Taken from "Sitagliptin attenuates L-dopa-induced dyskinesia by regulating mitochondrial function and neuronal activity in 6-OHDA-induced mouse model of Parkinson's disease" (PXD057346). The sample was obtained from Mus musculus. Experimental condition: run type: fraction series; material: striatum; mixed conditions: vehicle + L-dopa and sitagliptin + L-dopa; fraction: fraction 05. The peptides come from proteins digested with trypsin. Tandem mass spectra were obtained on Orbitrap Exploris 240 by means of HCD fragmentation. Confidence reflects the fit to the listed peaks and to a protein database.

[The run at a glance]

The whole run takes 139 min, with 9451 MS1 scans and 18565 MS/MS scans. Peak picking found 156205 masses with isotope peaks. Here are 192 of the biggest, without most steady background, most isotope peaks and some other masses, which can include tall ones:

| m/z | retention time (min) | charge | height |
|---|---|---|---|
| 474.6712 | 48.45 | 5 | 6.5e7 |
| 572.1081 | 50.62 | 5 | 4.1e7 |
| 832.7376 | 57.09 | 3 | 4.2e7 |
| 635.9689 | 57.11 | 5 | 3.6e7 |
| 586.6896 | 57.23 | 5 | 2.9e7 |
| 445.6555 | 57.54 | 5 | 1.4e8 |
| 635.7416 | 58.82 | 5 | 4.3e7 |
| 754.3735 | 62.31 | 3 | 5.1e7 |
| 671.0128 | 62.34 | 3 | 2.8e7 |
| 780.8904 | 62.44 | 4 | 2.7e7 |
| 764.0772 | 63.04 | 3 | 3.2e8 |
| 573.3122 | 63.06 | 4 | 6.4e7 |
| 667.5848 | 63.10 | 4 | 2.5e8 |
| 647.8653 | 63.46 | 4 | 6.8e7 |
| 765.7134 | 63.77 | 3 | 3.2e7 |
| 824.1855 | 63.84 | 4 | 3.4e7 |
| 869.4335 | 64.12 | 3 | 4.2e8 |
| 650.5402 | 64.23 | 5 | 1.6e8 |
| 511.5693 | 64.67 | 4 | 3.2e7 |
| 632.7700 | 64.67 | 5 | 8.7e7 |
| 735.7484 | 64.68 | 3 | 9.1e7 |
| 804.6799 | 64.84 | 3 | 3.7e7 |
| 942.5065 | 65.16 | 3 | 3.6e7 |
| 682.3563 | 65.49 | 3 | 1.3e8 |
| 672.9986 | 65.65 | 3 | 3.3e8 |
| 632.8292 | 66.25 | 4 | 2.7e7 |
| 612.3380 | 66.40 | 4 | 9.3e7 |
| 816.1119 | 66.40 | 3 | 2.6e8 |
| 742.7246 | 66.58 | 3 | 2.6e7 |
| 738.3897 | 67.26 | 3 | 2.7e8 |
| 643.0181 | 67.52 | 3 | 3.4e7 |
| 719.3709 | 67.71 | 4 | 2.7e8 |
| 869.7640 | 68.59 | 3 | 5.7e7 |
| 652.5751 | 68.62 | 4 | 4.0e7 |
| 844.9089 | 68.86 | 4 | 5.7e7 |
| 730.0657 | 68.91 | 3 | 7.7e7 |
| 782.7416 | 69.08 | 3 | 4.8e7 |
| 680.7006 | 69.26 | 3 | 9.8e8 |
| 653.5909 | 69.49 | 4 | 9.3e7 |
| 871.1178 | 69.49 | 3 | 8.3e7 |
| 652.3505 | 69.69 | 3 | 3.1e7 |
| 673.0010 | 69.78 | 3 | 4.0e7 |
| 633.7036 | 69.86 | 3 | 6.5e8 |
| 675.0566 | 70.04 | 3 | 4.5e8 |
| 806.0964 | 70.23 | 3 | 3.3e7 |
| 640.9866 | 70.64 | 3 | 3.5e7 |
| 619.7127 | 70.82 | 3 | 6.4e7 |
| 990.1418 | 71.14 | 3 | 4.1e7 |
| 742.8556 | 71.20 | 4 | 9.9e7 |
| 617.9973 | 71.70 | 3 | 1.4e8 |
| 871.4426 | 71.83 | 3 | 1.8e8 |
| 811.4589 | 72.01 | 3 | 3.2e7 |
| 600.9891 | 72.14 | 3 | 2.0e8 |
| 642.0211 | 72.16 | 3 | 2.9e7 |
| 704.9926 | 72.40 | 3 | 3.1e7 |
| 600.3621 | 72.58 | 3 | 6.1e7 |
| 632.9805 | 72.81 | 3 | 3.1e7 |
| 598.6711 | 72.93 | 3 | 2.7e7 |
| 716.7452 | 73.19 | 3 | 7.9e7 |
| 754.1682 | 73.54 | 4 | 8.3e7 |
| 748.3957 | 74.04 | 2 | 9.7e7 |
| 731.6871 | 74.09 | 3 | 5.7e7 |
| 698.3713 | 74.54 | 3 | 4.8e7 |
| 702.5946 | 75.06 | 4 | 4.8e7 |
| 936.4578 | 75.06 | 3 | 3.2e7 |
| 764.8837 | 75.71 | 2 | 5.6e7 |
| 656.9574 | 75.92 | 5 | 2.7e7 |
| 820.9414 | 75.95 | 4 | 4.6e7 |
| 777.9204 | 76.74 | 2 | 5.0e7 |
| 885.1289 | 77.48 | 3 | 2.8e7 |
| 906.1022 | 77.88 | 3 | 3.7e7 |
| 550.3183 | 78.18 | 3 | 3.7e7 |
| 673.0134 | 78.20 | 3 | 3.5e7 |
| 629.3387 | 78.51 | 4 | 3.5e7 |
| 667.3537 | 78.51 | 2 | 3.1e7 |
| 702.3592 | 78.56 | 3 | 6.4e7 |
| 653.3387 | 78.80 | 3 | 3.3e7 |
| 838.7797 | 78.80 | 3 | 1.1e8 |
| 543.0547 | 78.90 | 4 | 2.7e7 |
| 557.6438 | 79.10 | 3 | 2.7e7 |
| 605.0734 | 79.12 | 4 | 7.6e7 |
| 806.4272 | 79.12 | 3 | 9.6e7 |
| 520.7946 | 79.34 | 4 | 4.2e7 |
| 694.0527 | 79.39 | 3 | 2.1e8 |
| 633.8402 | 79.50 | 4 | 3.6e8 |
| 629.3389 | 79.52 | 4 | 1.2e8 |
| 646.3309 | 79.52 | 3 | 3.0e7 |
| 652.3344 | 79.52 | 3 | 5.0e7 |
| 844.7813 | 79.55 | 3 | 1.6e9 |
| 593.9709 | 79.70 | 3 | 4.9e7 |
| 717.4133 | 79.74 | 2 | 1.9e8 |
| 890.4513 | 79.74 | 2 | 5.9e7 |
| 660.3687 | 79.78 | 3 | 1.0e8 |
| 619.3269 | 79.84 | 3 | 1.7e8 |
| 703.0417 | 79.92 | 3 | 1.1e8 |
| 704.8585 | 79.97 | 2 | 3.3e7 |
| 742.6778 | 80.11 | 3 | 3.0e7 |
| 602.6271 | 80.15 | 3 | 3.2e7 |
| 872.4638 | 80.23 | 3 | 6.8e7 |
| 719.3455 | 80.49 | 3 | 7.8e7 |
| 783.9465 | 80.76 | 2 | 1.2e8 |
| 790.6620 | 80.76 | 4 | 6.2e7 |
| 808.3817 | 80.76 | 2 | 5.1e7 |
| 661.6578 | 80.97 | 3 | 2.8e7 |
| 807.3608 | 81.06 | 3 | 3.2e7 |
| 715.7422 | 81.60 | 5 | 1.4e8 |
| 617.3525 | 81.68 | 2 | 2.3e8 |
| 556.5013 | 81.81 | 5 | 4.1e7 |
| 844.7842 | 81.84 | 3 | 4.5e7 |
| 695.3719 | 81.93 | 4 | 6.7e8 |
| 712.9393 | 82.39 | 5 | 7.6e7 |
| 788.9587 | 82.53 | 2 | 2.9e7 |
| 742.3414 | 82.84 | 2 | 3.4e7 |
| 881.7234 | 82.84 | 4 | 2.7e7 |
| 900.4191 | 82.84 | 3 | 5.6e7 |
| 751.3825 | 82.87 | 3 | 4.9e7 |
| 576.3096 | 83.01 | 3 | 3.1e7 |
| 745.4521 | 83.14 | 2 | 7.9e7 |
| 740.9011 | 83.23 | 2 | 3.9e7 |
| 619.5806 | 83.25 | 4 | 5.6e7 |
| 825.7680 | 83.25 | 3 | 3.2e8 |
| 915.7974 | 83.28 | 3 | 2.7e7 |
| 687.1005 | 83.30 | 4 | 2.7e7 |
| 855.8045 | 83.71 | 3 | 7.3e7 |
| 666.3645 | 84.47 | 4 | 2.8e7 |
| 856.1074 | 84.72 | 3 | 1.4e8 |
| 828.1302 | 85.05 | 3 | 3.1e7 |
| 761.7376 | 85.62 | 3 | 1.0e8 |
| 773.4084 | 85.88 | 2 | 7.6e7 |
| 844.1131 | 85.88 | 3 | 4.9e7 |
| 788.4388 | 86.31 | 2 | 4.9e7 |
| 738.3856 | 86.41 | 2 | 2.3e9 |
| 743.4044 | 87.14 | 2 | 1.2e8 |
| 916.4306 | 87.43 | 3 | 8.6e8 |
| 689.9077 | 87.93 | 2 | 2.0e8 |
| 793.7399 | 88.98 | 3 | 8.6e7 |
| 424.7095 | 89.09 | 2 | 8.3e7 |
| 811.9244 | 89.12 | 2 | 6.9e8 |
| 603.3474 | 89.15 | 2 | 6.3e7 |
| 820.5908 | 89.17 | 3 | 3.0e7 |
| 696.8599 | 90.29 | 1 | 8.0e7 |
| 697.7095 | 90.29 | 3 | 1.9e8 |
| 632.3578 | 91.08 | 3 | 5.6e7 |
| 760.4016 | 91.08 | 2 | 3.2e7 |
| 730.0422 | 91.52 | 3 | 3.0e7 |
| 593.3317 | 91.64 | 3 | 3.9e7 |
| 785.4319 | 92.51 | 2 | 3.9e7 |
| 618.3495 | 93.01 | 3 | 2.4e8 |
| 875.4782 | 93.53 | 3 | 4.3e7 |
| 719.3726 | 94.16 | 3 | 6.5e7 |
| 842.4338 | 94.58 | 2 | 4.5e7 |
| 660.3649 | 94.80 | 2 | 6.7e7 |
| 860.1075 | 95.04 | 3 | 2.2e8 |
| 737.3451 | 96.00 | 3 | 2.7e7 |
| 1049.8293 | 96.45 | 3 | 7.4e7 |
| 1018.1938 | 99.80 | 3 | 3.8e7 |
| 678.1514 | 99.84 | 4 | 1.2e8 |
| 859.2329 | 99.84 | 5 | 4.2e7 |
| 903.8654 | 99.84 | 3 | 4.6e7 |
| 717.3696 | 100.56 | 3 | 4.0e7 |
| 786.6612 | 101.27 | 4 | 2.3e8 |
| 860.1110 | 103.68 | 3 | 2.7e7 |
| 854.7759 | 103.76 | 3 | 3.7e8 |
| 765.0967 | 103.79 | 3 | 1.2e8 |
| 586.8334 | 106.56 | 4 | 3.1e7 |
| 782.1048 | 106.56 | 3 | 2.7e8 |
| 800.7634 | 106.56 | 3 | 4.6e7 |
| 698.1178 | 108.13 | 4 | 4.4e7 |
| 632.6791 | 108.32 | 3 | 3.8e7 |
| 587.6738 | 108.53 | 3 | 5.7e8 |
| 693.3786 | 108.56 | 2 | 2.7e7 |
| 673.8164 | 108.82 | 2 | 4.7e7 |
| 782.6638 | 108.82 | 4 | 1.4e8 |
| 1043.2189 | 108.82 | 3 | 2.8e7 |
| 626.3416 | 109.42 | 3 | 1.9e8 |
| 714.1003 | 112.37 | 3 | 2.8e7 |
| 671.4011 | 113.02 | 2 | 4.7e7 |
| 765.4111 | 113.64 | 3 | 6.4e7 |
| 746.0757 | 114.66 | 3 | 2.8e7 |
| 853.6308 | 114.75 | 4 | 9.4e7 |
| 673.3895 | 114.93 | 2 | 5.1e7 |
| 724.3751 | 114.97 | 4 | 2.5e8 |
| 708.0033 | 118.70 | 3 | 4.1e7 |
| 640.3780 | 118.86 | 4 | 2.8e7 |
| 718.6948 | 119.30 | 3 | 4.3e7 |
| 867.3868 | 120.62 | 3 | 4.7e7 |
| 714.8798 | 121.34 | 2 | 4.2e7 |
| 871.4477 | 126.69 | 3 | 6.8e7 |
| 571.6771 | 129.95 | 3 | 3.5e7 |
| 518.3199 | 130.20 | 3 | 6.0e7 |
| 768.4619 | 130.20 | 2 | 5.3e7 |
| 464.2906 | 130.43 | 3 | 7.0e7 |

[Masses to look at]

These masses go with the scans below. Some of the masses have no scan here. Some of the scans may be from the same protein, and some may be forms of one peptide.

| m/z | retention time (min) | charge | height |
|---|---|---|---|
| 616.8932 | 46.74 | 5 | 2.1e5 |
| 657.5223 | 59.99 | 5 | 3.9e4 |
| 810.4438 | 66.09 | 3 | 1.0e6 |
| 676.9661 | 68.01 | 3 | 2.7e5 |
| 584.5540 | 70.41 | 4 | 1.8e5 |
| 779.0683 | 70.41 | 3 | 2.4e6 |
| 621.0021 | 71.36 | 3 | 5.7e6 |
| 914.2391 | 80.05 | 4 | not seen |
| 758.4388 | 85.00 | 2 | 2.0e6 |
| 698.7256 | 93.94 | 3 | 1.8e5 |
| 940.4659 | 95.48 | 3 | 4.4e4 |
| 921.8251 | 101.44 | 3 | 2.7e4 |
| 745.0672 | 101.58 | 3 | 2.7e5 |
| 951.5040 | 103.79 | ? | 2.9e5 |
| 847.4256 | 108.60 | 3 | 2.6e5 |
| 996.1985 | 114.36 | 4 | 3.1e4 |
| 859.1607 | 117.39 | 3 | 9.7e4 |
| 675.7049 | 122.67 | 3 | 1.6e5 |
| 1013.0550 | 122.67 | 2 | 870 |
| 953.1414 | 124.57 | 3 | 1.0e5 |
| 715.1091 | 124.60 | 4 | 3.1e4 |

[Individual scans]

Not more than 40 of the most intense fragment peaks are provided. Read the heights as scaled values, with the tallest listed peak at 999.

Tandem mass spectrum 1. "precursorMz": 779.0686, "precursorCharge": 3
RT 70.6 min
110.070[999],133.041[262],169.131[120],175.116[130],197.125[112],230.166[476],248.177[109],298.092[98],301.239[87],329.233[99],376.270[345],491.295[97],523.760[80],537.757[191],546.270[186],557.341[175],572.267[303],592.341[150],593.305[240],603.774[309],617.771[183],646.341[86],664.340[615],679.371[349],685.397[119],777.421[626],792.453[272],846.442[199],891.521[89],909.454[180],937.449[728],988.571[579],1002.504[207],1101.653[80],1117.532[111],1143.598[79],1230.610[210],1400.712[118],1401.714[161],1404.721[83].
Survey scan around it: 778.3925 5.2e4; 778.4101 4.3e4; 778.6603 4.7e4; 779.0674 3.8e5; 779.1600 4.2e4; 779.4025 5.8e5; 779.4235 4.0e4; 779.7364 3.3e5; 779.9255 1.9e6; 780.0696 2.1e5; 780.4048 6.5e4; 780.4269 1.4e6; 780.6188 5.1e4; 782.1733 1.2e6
Candidate peptides: {"(+229.16)-EAYALC(+57.02)HC(+57.02)LPVLSTDK(+229.16)": "near certain"}
Ion assignments:
110.070[999] <immonium H>,133.041[262] <immonium C(cam)>,169.131[120] <internal PV-CO>,175.116[130] <?>,197.125[112] <internal PV>,230.166[476] <whole tag>,248.177[109] <?>,298.092[98] <internal C(+57.02)H>,301.239[87] <?>,329.233[99] <?>,376.270[345] <y1>,491.295[97] <y2>,523.760[80] <?>,537.757[191] <b7++>,546.270[186] <?>,557.341[175] <?>,572.267[303] <?>,592.341[150] <y3>,593.305[240] <b3>,603.774[309] <?>,617.771[183] <b8++>,646.341[86] <?>,664.340[615] <b4>,679.371[349] <y4>,685.397[119] <?>,777.421[626] <b5>,792.453[272] <y5>,846.442[199] <?>,891.521[89] <y6>,909.454[180] <a6>,937.449[728] <b6>,988.571[579] <y7>,1002.504[207] <?>,1101.653[80] <y8>,1117.532[111] <?>,1143.598[79] <?>,1230.610[210] <?>,1400.712[118] <?>,1401.714[161] <?>,1404.721[83] <?>.

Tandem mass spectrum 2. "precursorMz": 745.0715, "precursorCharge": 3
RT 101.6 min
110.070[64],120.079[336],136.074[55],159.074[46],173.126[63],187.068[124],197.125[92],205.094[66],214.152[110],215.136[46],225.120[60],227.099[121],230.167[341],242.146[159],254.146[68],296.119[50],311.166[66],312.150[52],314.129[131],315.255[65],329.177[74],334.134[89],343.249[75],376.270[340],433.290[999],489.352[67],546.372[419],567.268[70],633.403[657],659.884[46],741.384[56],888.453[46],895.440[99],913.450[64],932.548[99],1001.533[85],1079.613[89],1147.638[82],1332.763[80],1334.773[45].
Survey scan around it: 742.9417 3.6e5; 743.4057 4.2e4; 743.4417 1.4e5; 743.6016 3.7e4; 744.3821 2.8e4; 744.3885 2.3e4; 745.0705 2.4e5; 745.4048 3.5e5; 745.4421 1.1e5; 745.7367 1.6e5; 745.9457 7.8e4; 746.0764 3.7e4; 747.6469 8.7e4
Candidate peptides: no confident match

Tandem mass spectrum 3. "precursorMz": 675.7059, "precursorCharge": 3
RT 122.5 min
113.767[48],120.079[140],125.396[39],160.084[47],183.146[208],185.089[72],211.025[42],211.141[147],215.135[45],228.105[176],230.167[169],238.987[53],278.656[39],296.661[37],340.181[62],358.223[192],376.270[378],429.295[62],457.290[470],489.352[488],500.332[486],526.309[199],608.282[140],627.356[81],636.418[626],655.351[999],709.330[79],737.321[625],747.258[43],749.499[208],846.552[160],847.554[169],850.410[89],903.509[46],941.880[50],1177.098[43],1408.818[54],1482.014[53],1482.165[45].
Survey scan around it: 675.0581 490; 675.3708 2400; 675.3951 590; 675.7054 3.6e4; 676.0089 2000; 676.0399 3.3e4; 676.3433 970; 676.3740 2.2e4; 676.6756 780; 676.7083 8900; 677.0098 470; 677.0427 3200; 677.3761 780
Candidate peptides: {"(+229.16)-QVC(+47.98)EIIESPLFLK(+229.16)": "very likely"}
Ion assignments:
113.767[48] <?>,120.079[140] <immonium F>,125.396[39] <?>,160.084[47] <?>,183.146[208] <internal PL-CO>,185.089[72] <internal SP>,211.025[42] <?>,211.141[147] <internal PL>,215.135[45] <?>,228.105[176] <?>,230.167[169] <whole tag>,238.987[53] <?>,278.656[39] <?>,296.661[37] <?>,340.181[62] <?>,358.223[192] <b1>,376.270[378] <y1>,429.295[62] <a2>,457.290[470] <b2>,489.352[488] <y2>,500.332[486] <?>,526.309[199] <?>,608.282[140] <b3>,627.356[81] <?>,636.418[626] <y3>,655.351[999] <?>,709.330[79] <a4>,737.321[625] <b4>,747.258[43] <?>,749.499[208] <y4>,846.552[160] <y5>,847.554[169] <y5 isotope>,850.410[89] <b5>,903.509[46] <?>,941.880[50] <?>,1177.098[43] <?>,1408.818[54] <?>,1482.014[53] <?>,1482.165[45] <?>.

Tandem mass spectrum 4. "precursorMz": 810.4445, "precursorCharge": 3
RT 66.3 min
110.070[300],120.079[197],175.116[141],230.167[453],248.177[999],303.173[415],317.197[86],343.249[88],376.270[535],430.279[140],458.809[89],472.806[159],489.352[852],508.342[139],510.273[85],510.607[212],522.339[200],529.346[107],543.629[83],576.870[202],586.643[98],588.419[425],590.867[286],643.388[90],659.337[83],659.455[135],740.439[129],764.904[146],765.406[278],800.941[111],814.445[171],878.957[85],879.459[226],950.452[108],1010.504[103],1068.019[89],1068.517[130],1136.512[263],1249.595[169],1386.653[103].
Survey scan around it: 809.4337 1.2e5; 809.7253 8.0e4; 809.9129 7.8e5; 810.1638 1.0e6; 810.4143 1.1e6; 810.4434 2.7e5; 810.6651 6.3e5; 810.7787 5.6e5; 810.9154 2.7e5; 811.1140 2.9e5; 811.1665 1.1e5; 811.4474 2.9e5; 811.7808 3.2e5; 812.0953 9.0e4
Candidate peptides: {"(+229.16)-FISSEHVPMEVIENVIK(+229.16)": "likely"}
Ion assignments:
110.070[300] <immonium H>,120.079[197] <immonium F>,175.116[141] <?>,230.167[453] <whole tag>,248.177[999] <?>,303.173[415] <?>,317.197[86] <?>,343.249[88] <?>,376.270[535] <y1>,430.279[140] <?>,458.809[89] <?>,472.806[159] <?>,489.352[852] <y2>,508.342[139] <?>,510.273[85] <?>,510.607[212] <?>,522.339[200] <?>,529.346[107] <?>,543.629[83] <?>,576.870[202] <?>,586.643[98] <?>,588.419[425] <y3>,590.867[286] <?>,643.388[90] <?>,659.337[83] <?>,659.455[135] <?>,740.439[129] <?>,764.904[146] <?>,765.406[278] <?>,800.941[111] <?>,814.445[171] <?>,878.957[85] <?>,879.459[226] <?>,950.452[108] <?>,1010.504[103] <?>,1068.019[89] <?>,1068.517[130] <?>,1136.512[263] <?>,1249.595[169] <?>,1386.653[103] <?>.

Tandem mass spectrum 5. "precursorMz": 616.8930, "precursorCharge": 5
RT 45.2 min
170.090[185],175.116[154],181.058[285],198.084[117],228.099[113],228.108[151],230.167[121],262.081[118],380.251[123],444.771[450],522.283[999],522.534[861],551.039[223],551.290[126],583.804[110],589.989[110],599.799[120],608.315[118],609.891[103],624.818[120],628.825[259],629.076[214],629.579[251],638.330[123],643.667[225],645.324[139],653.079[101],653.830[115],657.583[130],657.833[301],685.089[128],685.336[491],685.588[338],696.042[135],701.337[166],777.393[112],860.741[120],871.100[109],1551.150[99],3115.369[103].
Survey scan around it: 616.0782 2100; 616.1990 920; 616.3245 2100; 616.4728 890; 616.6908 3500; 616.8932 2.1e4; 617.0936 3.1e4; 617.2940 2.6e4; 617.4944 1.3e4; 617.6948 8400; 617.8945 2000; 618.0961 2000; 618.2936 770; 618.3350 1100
Candidate peptides: unknown

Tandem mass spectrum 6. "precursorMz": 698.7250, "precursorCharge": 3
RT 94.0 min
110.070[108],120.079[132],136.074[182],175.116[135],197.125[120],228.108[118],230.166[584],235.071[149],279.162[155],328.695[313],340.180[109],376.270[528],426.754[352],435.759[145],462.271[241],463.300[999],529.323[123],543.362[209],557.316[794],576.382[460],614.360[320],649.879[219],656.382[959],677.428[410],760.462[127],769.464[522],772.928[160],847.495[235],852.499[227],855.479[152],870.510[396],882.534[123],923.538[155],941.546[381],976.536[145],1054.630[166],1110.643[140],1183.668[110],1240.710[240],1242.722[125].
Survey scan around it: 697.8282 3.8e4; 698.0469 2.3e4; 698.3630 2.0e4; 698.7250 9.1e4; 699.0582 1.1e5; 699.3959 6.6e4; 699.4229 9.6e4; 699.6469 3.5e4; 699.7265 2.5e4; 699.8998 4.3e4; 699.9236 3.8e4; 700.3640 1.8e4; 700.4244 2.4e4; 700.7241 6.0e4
Candidate peptides: {"(+229.16)-AQQVLTALESM(+15.99)TLSK(+229.16)": "near certain"}
Ion assignments:
110.070[108] <?>,120.079[132] <?>,136.074[182] <?>,175.116[135] <?>,197.125[120] <?>,228.108[118] <?>,230.166[584] <whole tag>,235.071[149] <internal SM(+15.99)>,279.162[155] <?>,328.695[313] <?>,340.180[109] <?>,376.270[528] <y1>,426.754[352] <?>,435.759[145] <?>,462.271[241] <?>,463.300[999] <y2>,529.323[123] <a3>,543.362[209] <?>,557.316[794] <b3>,576.382[460] <y3>,614.360[320] <?>,649.879[219] <?>,656.382[959] <b4>,677.428[410] <y4>,760.462[127] <y5-CH4SO>,769.464[522] <b5>,772.928[160] <?>,847.495[235] <y6-CH4SO>,852.499[227] <b6-H2O>,855.479[152] <?>,870.510[396] <b6>,882.534[123] <?>,923.538[155] <b7-H2O>,941.546[381] <b7>,976.536[145] <y7-CH4SO>,1054.630[166] <b8>,1110.643[140] <?>,1183.668[110] <b9>,1240.710[240] <?>,1242.722[125] <?>.

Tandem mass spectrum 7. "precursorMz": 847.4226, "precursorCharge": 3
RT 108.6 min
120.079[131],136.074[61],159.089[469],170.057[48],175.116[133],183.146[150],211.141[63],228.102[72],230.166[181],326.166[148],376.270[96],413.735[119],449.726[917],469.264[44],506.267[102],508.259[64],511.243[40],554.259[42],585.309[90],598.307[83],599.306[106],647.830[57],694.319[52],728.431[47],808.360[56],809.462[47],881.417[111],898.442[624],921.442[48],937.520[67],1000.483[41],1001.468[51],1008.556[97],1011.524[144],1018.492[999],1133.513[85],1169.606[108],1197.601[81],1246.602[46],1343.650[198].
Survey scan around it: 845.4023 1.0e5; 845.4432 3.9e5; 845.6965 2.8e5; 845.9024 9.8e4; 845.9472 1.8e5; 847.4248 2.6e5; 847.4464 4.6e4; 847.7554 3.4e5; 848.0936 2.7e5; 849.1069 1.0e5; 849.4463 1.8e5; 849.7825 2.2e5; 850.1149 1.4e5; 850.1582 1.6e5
Candidate peptides: {"(+229.16)-DRGGPADIWPLDPLNGEWFR": "near certain"}
Ion assignments:
120.079[131] <immonium F>,136.074[61] <?>,159.089[469] <immonium W>,170.057[48] <?>,175.116[133] <y1>,183.146[150] <internal PL-CO>,211.141[63] <internal PL>,228.102[72] <?>,230.166[181] <whole tag>,326.166[148] <internal PLD>,376.270[96] <?>,413.735[119] <?>,449.726[917] <b7++>,469.264[44] <?>,506.267[102] <b8++>,508.259[64] <y3>,511.243[40] <internal PLNGE>,554.259[42] <?>,585.309[90] <?>,598.307[83] <b4-NH3>,599.306[106] <b9++>,647.830[57] <b10++>,694.319[52] <y5>,728.431[47] <?>,808.360[56] <y6>,809.462[47] <?>,881.417[111] <b7-NH3>,898.442[624] <b7>,921.442[48] <y7>,937.520[67] <?>,1000.483[41] <y8-H2O>,1001.468[51] <y8-NH3>,1008.556[97] <?>,1011.524[144] <b8>,1018.492[999] <y8>,1133.513[85] <y9>,1169.606[108] <a9>,1197.601[81] <b9>,1246.602[46] <y10>,1343.650[198] <y11>.

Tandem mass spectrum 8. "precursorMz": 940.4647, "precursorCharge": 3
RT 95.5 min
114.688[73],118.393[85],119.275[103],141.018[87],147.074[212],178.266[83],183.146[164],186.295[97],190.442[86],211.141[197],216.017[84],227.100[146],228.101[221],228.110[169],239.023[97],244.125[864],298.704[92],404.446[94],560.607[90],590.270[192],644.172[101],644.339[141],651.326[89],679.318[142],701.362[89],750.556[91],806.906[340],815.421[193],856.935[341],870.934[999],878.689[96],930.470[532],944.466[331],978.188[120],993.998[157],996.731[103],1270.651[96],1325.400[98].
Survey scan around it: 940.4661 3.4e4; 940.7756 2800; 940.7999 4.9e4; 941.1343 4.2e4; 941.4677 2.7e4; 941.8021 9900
Candidate peptides: {"(+229.16)-SSSGMPIRIENPNQFVPLYTDPQ": "very likely"}
Ion assignments:
114.688[73] <?>,118.393[85] <?>,119.275[103] <?>,141.018[87] <?>,147.074[212] <y1>,178.266[83] <?>,183.146[164] <internal PI-CO>,186.295[97] <?>,190.442[86] <?>,211.141[197] <internal PI>,216.017[84] <?>,227.100[146] <y2-NH3>,228.101[221] <?>,228.110[169] <?>,239.023[97] <?>,244.125[864] <y2>,298.704[92] <?>,404.446[94] <?>,560.607[90] <?>,590.270[192] <internal PLYTD>,644.172[101] <?>,644.339[141] <b10++>,651.326[89] <a5>,679.318[142] <b5>,701.362[89] <b11++>,750.556[91] <?>,806.906[340] <b13++>,815.421[193] <?>,856.935[341] <?>,870.934[999] <b14++>,878.689[96] <?>,930.470[532] <?>,944.466[331] <b15++>,978.188[120] <?>,993.998[157] <b16++>,996.731[103] <?>,1270.651[96] <b10-NH3>,1325.400[98] <?>.

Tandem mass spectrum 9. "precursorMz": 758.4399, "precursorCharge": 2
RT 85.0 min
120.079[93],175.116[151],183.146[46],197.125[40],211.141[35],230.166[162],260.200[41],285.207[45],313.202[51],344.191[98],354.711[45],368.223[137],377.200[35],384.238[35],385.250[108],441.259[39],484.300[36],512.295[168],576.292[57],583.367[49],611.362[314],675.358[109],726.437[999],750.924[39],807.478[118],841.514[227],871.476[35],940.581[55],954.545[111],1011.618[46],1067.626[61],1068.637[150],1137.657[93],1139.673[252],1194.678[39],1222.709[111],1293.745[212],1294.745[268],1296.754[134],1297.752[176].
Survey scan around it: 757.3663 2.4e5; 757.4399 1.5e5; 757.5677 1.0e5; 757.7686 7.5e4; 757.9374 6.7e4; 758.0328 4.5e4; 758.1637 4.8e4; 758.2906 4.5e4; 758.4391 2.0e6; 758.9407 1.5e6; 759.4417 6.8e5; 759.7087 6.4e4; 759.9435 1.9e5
Candidate peptides: {"(+229.16)-M(+15.99)AGAVPVFIPLR": "near certain"}
Ion assignments:
120.079[93] <immonium F>,175.116[151] <y1>,183.146[46] <?>,197.125[40] <?>,211.141[35] <?>,230.166[162] <whole tag>,260.200[41] <?>,285.207[45] <?>,313.202[51] <?>,344.191[98] <internal PVF>,354.711[45] <?>,368.223[137] <y3-NH3>,377.200[35] <b1>,384.238[35] <b2-CH4SO>,385.250[108] <y3>,441.259[39] <b3-CH4SO>,484.300[36] <?>,512.295[168] <b4-CH4SO>,576.292[57] <b4>,583.367[49] <?>,611.362[314] <b5-CH4SO>,675.358[109] <b5>,726.437[999] <precursor-CH4SO++>,750.924[39] <?>,807.478[118] <b7-CH4SO>,841.514[227] <y7>,871.476[35] <b7>,940.581[55] <y8>,954.545[111] <b8-CH4SO>,1011.618[46] <y9>,1067.626[61] <b9-CH4SO>,1068.637[150] <y10>,1137.657[93] <?>,1139.673[252] <y11>,1194.678[39] <?>,1222.709[111] <?>,1293.745[212] <?>,1294.745[268] <?>,1296.754[134] <?>,1297.752[176] <?>.

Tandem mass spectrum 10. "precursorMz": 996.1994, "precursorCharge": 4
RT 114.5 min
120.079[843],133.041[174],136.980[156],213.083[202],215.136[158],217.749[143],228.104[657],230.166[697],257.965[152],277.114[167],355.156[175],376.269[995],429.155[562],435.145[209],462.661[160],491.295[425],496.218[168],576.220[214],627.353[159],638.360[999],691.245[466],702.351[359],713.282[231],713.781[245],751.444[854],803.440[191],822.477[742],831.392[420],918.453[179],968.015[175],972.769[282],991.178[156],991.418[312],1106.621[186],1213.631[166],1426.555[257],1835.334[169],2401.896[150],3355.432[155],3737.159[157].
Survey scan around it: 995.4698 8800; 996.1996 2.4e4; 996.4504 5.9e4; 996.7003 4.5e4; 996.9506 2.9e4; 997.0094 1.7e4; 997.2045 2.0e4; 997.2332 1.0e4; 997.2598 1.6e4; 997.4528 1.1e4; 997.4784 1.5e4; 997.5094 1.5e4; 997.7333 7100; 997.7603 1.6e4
Candidate peptides: {"NK(+229.16)DDEC(+57.02)FGDDIEELPDTDFDFEGNLALFDK(+229.16)": "very likely"}
Ion assignments:
120.079[843] <immonium F>,133.041[174] <immonium C(cam)>,136.980[156] <?>,213.083[202] <internal PD>,215.136[158] <?>,217.749[143] <?>,228.104[657] <?>,230.166[697] <whole tag>,257.965[152] <?>,277.114[167] <internal FE>,355.156[175] <?>,376.269[995] <y1>,429.155[562] <internal PDTD>,435.145[209] <internal FGDD>,462.661[160] <?>,491.295[425] <y2>,496.218[168] <b6++>,576.220[214] <internal PDTDF>,627.353[159] <?>,638.360[999] <y3>,691.245[466] <internal PDTDFD>,702.351[359] <b4>,713.282[231] <b10++>,713.781[245] <b10++ isotope>,751.444[854] <y4>,803.440[191] <?>,822.477[742] <y5>,831.392[420] <b5>,918.453[179] <?>,968.015[175] <?>,972.769[282] <?>,991.178[156] <?>,991.418[312] <b6>,1106.621[186] <y8>,1213.631[166] <?>,1426.555[257] <?>,1835.334[169] <?>,2401.896[150] <?>,3355.432[155] <?>,3737.159[157] <?>.

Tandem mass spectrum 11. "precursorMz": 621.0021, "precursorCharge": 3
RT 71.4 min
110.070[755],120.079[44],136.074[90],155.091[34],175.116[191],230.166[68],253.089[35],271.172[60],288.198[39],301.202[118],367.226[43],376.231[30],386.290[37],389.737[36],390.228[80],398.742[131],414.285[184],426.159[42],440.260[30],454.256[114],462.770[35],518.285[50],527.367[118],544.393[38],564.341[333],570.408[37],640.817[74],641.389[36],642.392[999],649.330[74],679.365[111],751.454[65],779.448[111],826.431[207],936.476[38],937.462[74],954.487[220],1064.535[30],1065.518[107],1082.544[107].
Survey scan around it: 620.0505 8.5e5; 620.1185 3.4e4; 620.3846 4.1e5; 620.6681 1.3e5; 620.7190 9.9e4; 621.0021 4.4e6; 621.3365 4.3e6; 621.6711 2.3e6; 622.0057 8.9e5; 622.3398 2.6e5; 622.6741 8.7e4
Candidate peptides: {"(+229.16)-AILDHQQFDYIIR": "near certain"}
Ion assignments:
110.070[755] <immonium H>,120.079[44] <immonium F>,136.074[90] <immonium Y>,155.091[34] <?>,175.116[191] <y1>,230.166[68] <whole tag>,253.089[35] <internal DH>,271.172[60] <y2-NH3>,288.198[39] <y2>,301.202[118] <b1>,367.226[43] <?>,376.231[30] <?>,386.290[37] <a2>,389.737[36] <?>,390.228[80] <b5++>,398.742[131] <?>,414.285[184] <b2>,426.159[42] <internal FDY>,440.260[30] <?>,454.256[114] <b6++>,462.770[35] <?>,518.285[50] <b7++>,527.367[118] <b3>,544.393[38] <?>,564.341[333] <y4>,570.408[37] <?>,640.817[74] <b9-NH3++>,641.389[36] <?>,642.392[999] <b4>,649.330[74] <b9++>,679.365[111] <y5>,751.454[65] <a5>,779.448[111] <b5>,826.431[207] <y6>,936.476[38] <y7-H2O>,937.462[74] <y7-NH3>,954.487[220] <y7>,1064.535[30] <y8-H2O>,1065.518[107] <y8-NH3>,1082.544[107] <y8>.

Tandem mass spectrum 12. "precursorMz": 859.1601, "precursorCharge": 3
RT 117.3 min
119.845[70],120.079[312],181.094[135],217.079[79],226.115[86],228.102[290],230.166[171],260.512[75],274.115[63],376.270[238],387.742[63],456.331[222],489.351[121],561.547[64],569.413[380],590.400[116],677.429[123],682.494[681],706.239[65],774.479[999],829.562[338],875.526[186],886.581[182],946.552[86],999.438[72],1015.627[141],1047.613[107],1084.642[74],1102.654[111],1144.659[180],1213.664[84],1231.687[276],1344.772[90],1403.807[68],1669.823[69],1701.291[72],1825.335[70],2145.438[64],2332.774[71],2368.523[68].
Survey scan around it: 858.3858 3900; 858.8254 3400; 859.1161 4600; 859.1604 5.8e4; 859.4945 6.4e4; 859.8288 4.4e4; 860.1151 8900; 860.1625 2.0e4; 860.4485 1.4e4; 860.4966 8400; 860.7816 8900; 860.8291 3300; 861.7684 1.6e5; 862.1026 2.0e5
Candidate peptides: {"(+229.16)-ILLLFGESELSPTATPSTLK(+229.16)": "near certain"}
Ion assignments:
119.845[70] <?>,120.079[312] <immonium F>,181.094[135] <?>,217.079[79] <internal ES>,226.115[86] <?>,228.102[290] <?>,230.166[171] <whole tag>,260.512[75] <?>,274.115[63] <?>,376.270[238] <y1>,387.742[63] <y5++>,456.331[222] <b2>,489.351[121] <y2>,561.547[64] <?>,569.413[380] <b3>,590.400[116] <y3>,677.429[123] <y4>,682.494[681] <b4>,706.239[65] <?>,774.479[999] <y5>,829.562[338] <b5>,875.526[186] <y6>,886.581[182] <b6>,946.552[86] <?>,999.438[72] <?>,1015.627[141] <b7>,1047.613[107] <y8>,1084.642[74] <b8-H2O>,1102.654[111] <b8>,1144.659[180] <y9>,1213.664[84] <?>,1231.687[276] <y10>,1344.772[90] <b10>,1403.807[68] <?>,1669.823[69] <?>,1701.291[72] <?>,1825.335[70] <?>,2145.438[64] <?>,2332.774[71] <?>,2368.523[68] <?>.

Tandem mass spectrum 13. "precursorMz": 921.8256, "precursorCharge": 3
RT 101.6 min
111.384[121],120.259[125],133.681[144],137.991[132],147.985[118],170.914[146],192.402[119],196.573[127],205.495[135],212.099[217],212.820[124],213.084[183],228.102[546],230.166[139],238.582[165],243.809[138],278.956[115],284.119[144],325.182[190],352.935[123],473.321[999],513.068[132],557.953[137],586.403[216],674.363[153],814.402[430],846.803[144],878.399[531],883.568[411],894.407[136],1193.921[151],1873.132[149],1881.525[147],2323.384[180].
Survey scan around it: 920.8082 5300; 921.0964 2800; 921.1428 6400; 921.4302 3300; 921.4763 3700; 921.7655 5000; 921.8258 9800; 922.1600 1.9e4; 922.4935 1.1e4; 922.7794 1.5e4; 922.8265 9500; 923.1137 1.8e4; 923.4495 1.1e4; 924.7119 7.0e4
Candidate peptides: {"(+229.16)-VASM(+15.99)EDPGQAPDLPNLPSILPK(+229.16)": "toss-up"}
Ion assignments:
111.384[121] <?>,120.259[125] <?>,133.681[144] <?>,137.991[132] <?>,147.985[118] <?>,170.914[146] <?>,192.402[119] <?>,196.573[127] <?>,205.495[135] <?>,212.099[217] <?>,212.820[124] <?>,213.084[183] <?>,228.102[546] <?>,230.166[139] <?>,238.582[165] <?>,243.809[138] <?>,278.956[115] <?>,284.119[144] <?>,325.182[190] <?>,352.935[123] <?>,473.321[999] <y2>,513.068[132] <?>,557.953[137] <?>,586.403[216] <y3>,674.363[153] <?>,814.402[430] <?>,846.803[144] <?>,878.399[531] <b6>,883.568[411] <y6>,894.407[136] <?>,1193.921[151] <?>,1873.132[149] <?>,1881.525[147] <?>,2323.384[180] <?>.

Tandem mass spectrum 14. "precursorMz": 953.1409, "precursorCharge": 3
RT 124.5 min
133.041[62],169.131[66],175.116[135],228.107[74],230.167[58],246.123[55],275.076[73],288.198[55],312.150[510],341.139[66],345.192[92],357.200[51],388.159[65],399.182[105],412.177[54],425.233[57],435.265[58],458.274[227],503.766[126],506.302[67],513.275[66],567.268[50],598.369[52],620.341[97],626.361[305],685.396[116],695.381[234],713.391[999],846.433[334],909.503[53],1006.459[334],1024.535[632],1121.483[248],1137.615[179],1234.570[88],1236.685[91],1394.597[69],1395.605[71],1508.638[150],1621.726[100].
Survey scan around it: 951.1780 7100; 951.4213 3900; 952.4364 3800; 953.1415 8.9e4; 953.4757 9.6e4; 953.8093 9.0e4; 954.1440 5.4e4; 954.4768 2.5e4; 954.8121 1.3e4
Candidate peptides: {"(+229.16)-DLPASPVDLVINC(+57.02)LDC(+57.02)PENAFLR": "near certain"}
Ion assignments:
133.041[62] <immonium C(cam)>,169.131[66] <?>,175.116[135] <y1>,228.107[74] <?>,230.167[58] <whole tag>,246.123[55] <?>,275.076[73] <internal NC(+57.02)>,288.198[55] <y2>,312.150[510] <internal PVD>,341.139[66] <internal PEN>,345.192[92] <b1>,357.200[51] <?>,388.159[65] <internal INC(+57.02)>,399.182[105] <internal SPVD>,412.177[54] <internal PENA>,425.233[57] <internal PVDL>,435.265[58] <y3>,458.274[227] <b2>,503.766[126] <?>,506.302[67] <y4>,513.275[66] <?>,567.268[50] <internal PASPVD>,598.369[52] <a4>,620.341[97] <y5>,626.361[305] <b4>,685.396[116] <a5>,695.381[234] <b5-H2O>,713.391[999] <b5>,846.433[334] <y7>,909.503[53] <b7>,1006.459[334] <y8>,1024.535[632] <b8>,1121.483[248] <y9>,1137.615[179] <b9>,1234.570[88] <y10>,1236.685[91] <b10>,1394.597[69] <y11>,1395.605[71] <y11 isotope>,1508.638[150] <y12>,1621.726[100] <y13>.

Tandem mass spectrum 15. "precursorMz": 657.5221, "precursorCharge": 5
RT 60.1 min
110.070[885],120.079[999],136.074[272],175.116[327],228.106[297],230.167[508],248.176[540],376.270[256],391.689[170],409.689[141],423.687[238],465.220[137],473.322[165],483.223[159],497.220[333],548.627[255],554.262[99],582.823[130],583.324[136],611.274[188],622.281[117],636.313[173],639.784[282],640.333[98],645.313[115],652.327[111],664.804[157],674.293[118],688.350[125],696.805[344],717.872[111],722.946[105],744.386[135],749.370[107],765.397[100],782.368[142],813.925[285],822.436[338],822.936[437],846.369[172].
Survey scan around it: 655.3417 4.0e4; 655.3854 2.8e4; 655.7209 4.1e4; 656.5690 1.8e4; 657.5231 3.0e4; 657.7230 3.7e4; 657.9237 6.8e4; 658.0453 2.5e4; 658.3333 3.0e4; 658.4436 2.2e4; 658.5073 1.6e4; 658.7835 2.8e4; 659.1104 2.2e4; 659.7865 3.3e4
Candidate peptides: {"(+229.16)-M(+15.99)MNSHFLDGNFTPLEGK(+229.16)EVDESRR": "toss-up", "(+229.16)-MM(+15.99)NSHFLDGNFTPLEGK(+229.16)EVDESRR": "long shot"}
These differ only in where the modification sits.
Ion assignments (best match):
110.070[885] <immonium H>,120.079[999] <immonium F>,136.074[272] <?>,175.116[327] <y1>,228.106[297] <?>,230.167[508] <whole tag>,248.176[540] <?>,376.270[256] <?>,391.689[170] <?>,409.689[141] <?>,423.687[238] <b5++>,465.220[137] <?>,473.322[165] <?>,483.223[159] <?>,497.220[333] <b6++>,548.627[255] <y12+++>,554.262[99] <?>,582.823[130] <?>,583.324[136] <?>,611.274[188] <b8++>,622.281[117] <b3>,636.313[173] <?>,639.784[282] <b9++>,640.333[98] <?>,645.313[115] <b4-CH4SO>,652.327[111] <?>,664.804[157] <?>,674.293[118] <?>,688.350[125] <y16+++>,696.805[344] <b10++>,717.872[111] <?>,722.946[105] <?>,744.386[135] <?>,749.370[107] <?>,765.397[100] <y11-NH3++>,782.368[142] <b5-CH4SO>,813.925[285] <y12-NH3++>,822.436[338] <y12++>,822.936[437] <y12++ isotope>,846.369[172] <b5>.

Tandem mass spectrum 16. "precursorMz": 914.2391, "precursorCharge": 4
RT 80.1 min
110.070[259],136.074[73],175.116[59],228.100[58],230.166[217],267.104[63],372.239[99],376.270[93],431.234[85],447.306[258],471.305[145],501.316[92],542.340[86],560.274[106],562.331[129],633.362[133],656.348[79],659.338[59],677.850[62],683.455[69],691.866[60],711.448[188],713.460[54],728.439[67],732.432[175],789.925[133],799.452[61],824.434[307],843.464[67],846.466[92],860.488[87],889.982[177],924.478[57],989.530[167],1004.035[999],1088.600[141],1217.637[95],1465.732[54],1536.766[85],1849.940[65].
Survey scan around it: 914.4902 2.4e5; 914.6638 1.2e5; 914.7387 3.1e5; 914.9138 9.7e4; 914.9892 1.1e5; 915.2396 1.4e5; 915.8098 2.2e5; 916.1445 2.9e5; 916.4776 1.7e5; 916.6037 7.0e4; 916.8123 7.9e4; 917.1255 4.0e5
Candidate peptides: {"(+229.16)-AAVAWANQNRAPVLSIDPPVHEVEQGIDAK(+229.16)": "near certain"}
Ion assignments:
110.070[259] <immonium H>,136.074[73] <?>,175.116[59] <?>,228.100[58] <?>,230.166[217] <whole tag>,267.104[63] <internal HE>,372.239[99] <b2>,376.270[93] <y1>,431.234[85] <internal PPVH>,447.306[258] <y2>,471.305[145] <b3>,501.316[92] <?>,542.340[86] <b4>,560.274[106] <internal PPVHE>,562.331[129] <y3>,633.362[133] <?>,656.348[79] <b10++>,659.338[59] <internal PPVHEV>,677.850[62] <y10++>,683.455[69] <?>,691.866[60] <b11++>,711.448[188] <?>,713.460[54] <?>,728.439[67] <?>,732.432[175] <y5>,789.925[133] <b13++>,799.452[61] <b6>,824.434[307] <y13++>,843.464[67] <y6-NH3>,846.466[92] <b14++>,860.488[87] <y6>,889.982[177] <b15++>,924.478[57] <?>,989.530[167] <y7>,1004.035[999] <b17++>,1088.600[141] <y8>,1217.637[95] <y9>,1465.732[54] <?>,1536.766[85] <?>,1849.940[65] <?>.

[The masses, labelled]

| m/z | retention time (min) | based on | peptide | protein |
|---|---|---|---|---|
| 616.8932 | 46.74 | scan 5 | unknown | - |
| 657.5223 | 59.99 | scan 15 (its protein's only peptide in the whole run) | (+229.16)-M(+15.99)MNSHFLDGNFTPLEGK(+229.16)EVDESRR (site uncertain) | Slc8a3 (rests on one peptide) |
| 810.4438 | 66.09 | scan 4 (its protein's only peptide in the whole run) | (+229.16)-FISSEHVPMEVIENVIK(+229.16) (uncertain) | Iyd, if the peptide is right (rests on one peptide) |
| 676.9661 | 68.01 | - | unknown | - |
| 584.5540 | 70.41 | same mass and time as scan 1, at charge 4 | (+229.16)-EAYALC(+57.02)HC(+57.02)LPVLSTDK(+229.16) | Cops6 |
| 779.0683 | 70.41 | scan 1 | (+229.16)-EAYALC(+57.02)HC(+57.02)LPVLSTDK(+229.16) | Cops6 |
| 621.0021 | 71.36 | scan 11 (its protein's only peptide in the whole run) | (+229.16)-AILDHQQFDYIIR | Sbf2 (rests on one peptide) |
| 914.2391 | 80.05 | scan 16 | (+229.16)-AAVAWANQNRAPVLSIDPPVHEVEQGIDAK(+229.16) | Edc3 |
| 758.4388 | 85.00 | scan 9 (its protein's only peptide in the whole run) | (+229.16)-M(+15.99)AGAVPVFIPLR | Kyat3 (rests on one peptide) |
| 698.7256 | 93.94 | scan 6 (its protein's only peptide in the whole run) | (+229.16)-AQQVLTALESM(+15.99)TLSK(+229.16) | Epg5 (rests on one peptide) |
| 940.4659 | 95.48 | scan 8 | (+229.16)-SSSGMPIRIENPNQFVPLYTDPQ | Add2 |
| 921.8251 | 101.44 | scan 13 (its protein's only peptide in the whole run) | (+229.16)-VASM(+15.99)EDPGQAPDLPNLPSILPK(+229.16) (uncertain) | Podxl2, if the peptide is right (rests on one peptide) |
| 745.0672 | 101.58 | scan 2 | unknown | - |
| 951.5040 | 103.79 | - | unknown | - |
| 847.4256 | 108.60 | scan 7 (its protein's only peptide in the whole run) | (+229.16)-DRGGPADIWPLDPLNGEWFR | Naaa (rests on one peptide) |
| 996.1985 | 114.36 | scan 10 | NK(+229.16)DDEC(+57.02)FGDDIEELPDTDFDFEGNLALFDK(+229.16) | Edc3 |
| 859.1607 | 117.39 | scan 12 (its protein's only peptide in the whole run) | (+229.16)-ILLLFGESELSPTATPSTLK(+229.16) | Nfatc2ip (rests on one peptide) |
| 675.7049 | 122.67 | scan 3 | (+229.16)-QVC(+47.98)EIIESPLFLK(+229.16) | Cops6 |
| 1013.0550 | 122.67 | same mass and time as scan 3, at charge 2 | (+229.16)-QVC(+47.98)EIIESPLFLK(+229.16) | Cops6 |
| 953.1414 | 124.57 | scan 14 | (+229.16)-DLPASPVDLVINC(+57.02)LDC(+57.02)PENAFLR | Edc3 |
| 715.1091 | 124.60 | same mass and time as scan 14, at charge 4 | (+229.16)-DLPASPVDLVINC(+57.02)LDC(+57.02)PENAFLR | Edc3 |

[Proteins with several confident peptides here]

- Scans 1 and 3: 2 peptides of COP9 signalosome complex subunit 6 (Cops6, O88545). These scans cover residues 138-150 and 256-271 of its 324 residues.
- Scans 10, 14 and 16: 3 peptides of Enhancer of mRNA-decapping protein 3 (Edc3, Q8K2D3). These scans cover residues 186-215, 398-420 and 427-456 of its 508 residues.